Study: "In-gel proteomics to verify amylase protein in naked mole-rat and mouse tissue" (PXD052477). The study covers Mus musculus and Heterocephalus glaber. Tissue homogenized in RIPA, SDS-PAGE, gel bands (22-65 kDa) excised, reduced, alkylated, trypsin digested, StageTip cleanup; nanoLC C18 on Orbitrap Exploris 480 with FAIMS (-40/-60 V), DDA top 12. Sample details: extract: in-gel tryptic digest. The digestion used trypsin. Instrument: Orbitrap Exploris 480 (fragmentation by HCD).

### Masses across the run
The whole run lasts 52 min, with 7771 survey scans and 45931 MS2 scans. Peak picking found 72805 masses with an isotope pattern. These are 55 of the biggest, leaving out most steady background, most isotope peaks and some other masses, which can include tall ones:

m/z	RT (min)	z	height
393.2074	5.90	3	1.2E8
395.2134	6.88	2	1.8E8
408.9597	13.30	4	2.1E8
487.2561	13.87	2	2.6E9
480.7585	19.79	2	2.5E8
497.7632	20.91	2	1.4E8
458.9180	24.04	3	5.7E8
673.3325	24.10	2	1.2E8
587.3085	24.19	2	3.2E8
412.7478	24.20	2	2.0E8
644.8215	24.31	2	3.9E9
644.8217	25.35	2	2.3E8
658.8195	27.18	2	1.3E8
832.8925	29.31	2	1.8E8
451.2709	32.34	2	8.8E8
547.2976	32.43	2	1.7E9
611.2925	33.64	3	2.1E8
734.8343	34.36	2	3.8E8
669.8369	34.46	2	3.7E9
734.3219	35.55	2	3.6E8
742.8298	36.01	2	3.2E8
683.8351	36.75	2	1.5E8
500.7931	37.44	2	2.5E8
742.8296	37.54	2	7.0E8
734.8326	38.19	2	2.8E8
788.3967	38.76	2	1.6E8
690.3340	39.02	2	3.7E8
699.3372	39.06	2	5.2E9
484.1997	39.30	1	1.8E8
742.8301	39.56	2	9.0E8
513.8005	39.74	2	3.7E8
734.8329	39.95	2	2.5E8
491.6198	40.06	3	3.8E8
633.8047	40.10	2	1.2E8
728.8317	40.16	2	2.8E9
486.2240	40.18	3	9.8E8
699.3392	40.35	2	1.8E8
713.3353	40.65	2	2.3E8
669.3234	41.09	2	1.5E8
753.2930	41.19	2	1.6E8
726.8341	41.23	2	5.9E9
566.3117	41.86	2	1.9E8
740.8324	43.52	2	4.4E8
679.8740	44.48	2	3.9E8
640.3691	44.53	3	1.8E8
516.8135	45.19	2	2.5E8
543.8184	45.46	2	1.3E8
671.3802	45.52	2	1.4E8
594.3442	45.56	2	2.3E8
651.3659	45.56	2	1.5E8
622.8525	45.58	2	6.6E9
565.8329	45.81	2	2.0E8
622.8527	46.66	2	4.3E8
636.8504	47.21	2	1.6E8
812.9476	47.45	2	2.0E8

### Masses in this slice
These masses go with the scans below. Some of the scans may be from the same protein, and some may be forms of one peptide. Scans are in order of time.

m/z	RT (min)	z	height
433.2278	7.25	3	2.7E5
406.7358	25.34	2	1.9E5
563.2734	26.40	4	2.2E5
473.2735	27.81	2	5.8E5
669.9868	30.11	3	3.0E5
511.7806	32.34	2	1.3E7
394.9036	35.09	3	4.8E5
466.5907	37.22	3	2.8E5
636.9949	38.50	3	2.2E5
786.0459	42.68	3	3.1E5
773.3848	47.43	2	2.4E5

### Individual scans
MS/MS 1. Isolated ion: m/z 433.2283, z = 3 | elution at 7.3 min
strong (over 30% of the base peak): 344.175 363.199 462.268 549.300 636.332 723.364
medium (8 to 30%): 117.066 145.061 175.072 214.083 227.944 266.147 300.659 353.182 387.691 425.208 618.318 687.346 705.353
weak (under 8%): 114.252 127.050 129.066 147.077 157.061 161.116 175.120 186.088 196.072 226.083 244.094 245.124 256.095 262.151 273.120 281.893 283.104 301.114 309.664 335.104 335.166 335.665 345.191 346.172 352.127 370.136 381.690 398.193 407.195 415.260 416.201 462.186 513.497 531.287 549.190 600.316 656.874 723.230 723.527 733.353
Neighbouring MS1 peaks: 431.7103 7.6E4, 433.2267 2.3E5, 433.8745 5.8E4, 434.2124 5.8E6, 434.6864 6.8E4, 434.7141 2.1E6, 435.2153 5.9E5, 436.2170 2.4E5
Best match: unknown
Several fragments fit a peptide of similar m/z: GSSSSVTSR [z=2] - b2 145.061, y1 175.120, y2 262.151, y3 363.199, y4 462.268, y5 549.300, y6 636.332, y7 723.364

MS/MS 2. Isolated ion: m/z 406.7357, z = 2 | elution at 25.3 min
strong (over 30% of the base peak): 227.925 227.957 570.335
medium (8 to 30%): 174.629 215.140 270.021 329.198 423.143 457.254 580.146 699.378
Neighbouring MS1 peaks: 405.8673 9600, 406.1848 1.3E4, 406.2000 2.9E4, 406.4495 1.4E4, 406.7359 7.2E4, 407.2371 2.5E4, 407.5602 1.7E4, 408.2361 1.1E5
Best match: LELQGPR
Chance of being right: 0.95
Protein: Nucleolin (NCL, A0A0P6IWB7, Heterocephalus glaber)
Ions assigned:
y5 570.335
y6 699.378
y4 457.254
y3 329.198
a2 215.140

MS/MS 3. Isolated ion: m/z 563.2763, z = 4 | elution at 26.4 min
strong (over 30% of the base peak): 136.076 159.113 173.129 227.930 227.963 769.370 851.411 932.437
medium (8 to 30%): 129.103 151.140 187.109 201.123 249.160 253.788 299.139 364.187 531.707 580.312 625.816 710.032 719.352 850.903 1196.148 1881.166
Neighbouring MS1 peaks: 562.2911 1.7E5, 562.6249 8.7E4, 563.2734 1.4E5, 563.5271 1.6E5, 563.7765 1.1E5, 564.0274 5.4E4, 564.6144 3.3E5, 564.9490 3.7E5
Best match: SVSLYYTGEKGQNQDYRGGK
Chance of being right: 0.90
Protein: Nucleolin (NCL, A0A0P6IWB7, Heterocephalus glaber)
Ions assigned:
a2 159.113
imm. Y 136.076
y14^2+ 769.370
int SL-CO 173.129
y16^2+ 932.437
y1-H2O 129.103
b2 187.109
y5 580.312
y15^2+ 850.903
y11^2+ 625.816
int SLY 364.187
int SL 201.123

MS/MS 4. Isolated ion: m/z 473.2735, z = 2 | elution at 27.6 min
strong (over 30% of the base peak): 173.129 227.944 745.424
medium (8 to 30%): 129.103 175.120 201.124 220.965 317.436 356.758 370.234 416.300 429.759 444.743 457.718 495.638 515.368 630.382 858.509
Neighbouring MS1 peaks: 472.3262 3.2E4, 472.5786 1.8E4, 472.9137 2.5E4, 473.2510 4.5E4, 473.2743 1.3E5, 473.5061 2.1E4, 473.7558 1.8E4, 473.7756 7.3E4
Best match: SLDDVIKR
Chance of being right: 0.99
Protein: aldehyde dehydrogenase (NAD(+)) (GW7_17324, G5AS28, Heterocephalus glaber)
Ions assigned:
y6 745.424
a2 173.129
y4 515.368
y1 175.120
y3 416.300
y7^2+ 429.759
b2 201.124
y7 858.509

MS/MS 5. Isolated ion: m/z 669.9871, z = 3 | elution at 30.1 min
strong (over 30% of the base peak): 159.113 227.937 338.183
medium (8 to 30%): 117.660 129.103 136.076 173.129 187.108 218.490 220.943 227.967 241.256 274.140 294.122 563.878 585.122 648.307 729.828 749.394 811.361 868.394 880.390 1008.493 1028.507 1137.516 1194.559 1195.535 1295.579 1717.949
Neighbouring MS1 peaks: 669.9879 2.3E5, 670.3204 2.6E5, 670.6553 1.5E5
Compared with scan 3, this peptide measures about 242.14 Da lighter. The peaks in common include scan 3's b2. Shifted by that mass, divided by the ion's charge: that scan's y5 to 338.183 (y2 here), y14^2+ to 648.307 (y11^2+ here), y15^2+ to 729.828 (y12^2+ here), y16^2+ to 811.361 (y13^2+ here).
Best match: SVSLYYTGEKGQNQDYR
Chance of being right: 0.99
Protein: Nucleolin (NCL, A0A0P6IWB7, Heterocephalus glaber)
Ions assigned:
a2 159.113
y2 338.183
y7 880.390
y11^2+ 648.307
y12^2+ 729.828
y13^2+ 811.361
y10 1194.559
imm. Y 136.076
y11 1295.579
b2 187.108
y8 1008.493
b3 274.140
y9 1137.516

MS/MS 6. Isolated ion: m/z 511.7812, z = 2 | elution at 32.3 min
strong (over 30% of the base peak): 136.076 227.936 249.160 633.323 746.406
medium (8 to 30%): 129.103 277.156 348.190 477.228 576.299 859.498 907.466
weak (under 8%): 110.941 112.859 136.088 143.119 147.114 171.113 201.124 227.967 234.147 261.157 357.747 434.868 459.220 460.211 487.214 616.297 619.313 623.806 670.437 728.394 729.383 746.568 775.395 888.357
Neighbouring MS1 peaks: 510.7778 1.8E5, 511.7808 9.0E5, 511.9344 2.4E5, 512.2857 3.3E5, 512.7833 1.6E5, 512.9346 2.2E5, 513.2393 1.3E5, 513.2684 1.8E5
Best match: YLAVDLSNK
Chance of being right: 0.90
Protein: Deuterosome assembly protein 1 (Deup1, Q7M6Y5, Mus musculus)
Ions assigned:
y7 746.406
a2 249.160
imm. Y 136.076
b2 277.156
b3 348.190
y1-H2O 129.103
y5 576.299
y8 859.498
int AV-CO 143.119
y7-NH3 729.383
y7-H2O 728.394
y2 261.157
int AV 171.113
int LS 201.124
y1 147.114

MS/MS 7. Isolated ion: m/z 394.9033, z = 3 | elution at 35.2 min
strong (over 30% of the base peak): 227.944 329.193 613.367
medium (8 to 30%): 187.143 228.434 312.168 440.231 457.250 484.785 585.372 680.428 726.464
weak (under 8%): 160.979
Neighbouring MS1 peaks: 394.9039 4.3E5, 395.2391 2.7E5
Best match: TIRLELQGPR
Chance of being right: 0.90
Protein: Nucleolin (NCL, A0A0P6IWB7, Heterocephalus glaber)
Ions assigned:
b5 613.367
y3 329.193
y4 457.250
y8^2+ 484.785
a2 187.143
a5 585.372
y3-NH3 312.168

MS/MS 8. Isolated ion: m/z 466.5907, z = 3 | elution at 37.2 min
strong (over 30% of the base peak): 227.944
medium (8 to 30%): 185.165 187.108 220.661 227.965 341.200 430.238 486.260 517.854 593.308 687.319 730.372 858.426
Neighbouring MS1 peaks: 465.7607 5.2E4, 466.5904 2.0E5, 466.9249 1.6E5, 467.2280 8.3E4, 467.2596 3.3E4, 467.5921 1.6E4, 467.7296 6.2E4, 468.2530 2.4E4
Best match: VIDVIGAHYPGTR
Chance of being right: 0.90
Protein: Galactocerebrosidase (Galc, A0AAX6QJN5, Heterocephalus glaber)
Ions assigned:
y4 430.238
y8 858.426
a2 185.165
y5 593.308
y6 730.372
y9^2+ 486.260

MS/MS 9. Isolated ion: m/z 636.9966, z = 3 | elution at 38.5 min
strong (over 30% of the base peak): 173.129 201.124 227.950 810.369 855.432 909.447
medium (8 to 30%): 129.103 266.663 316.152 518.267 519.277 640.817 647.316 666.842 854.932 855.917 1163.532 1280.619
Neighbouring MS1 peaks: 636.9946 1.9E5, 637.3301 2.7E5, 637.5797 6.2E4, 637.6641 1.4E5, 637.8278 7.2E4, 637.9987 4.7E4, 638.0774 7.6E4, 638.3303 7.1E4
Best match: TVSDLIDQKVYEAQGSR
Chance of being right: 0.90
Protein: Eukaryotic translation initiation factor 3 subunit L (EIF3L, G5AYR8, Heterocephalus glaber)
Ions assigned:
a2 173.129
y7 810.369
b2 201.124
y8 909.447
y15^2+ iso1 855.432
y11 1280.619
y15^2+ 854.932
y9^2+ 519.277
int SDL 316.152
y6 647.316
y5 518.267
y11^2+ 640.817

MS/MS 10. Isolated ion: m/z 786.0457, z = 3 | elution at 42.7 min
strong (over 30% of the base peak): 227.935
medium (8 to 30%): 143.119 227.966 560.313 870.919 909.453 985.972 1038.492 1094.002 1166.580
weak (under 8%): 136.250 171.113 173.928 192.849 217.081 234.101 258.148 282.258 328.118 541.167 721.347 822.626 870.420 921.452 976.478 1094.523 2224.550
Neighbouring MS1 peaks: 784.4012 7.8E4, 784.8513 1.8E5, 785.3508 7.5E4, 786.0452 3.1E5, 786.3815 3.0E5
Best match: GLSEETTEETLKESFDGSIGAR
Chance of being right: 0.90
Protein: Nucleolin (NCL, A0A0P6IWB7, Heterocephalus glaber)
Ions assigned:
a2 143.119
y6 560.313
y9 909.453
y11 1166.580
y10 1038.492
y16^2+ iso1 870.919
y18-H2O^2+ 976.478
y16^2+ 870.420
b2 171.113
b3 258.148

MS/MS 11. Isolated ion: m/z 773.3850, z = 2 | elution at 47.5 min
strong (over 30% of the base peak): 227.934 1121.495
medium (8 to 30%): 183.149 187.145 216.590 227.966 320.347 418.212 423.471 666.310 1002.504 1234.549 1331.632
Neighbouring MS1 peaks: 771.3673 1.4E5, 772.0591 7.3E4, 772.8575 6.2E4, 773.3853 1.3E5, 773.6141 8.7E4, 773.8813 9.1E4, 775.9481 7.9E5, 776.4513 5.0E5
Best match: TIPIDGDFFTYTR
Chance of being right: 0.90
Protein: aldehyde dehydrogenase (NAD(+)) (GW7_17324, G5AS28, Heterocephalus glaber)
Ions assigned:
y9 1121.495
y11 1331.632
a2 187.145
y11^2+ 666.310
y10 1234.549

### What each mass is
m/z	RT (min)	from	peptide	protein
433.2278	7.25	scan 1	unknown	-
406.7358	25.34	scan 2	LELQGPR	NCL
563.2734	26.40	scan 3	SVSLYYTGEKGQNQDYRGGK	NCL
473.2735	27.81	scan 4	SLDDVIKR	aldehyde dehydrogenase (NAD(+)) (G5AS28)
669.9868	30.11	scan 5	SVSLYYTGEKGQNQDYR	NCL
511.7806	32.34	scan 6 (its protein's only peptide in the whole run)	YLAVDLSNK	Deup1 (rests on one peptide)
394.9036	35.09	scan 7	TIRLELQGPR	NCL
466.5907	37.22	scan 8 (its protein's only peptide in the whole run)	VIDVIGAHYPGTR	Galc (rests on one peptide)
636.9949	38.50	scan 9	TVSDLIDQKVYEAQGSR	EIF3L
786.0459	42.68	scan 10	GLSEETTEETLKESFDGSIGAR	NCL
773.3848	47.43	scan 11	TIPIDGDFFTYTR	aldehyde dehydrogenase (NAD(+)) (G5AS28)

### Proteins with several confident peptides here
- Scans 2, 3, 5, 7 and 10: 5 peptides of Nucleolin (NCL, A0A0P6IWB7, Heterocephalus glaber). These scans cover residues 458-477, 552-561 and 578-599 of its 710 residues.
- Scans 4 and 11: 2 peptides of aldehyde dehydrogenase (NAD(+)) (GW7_17324, G5AS28, Heterocephalus glaber). These scans cover residues 144-156 and 413-420 of its 501 residues.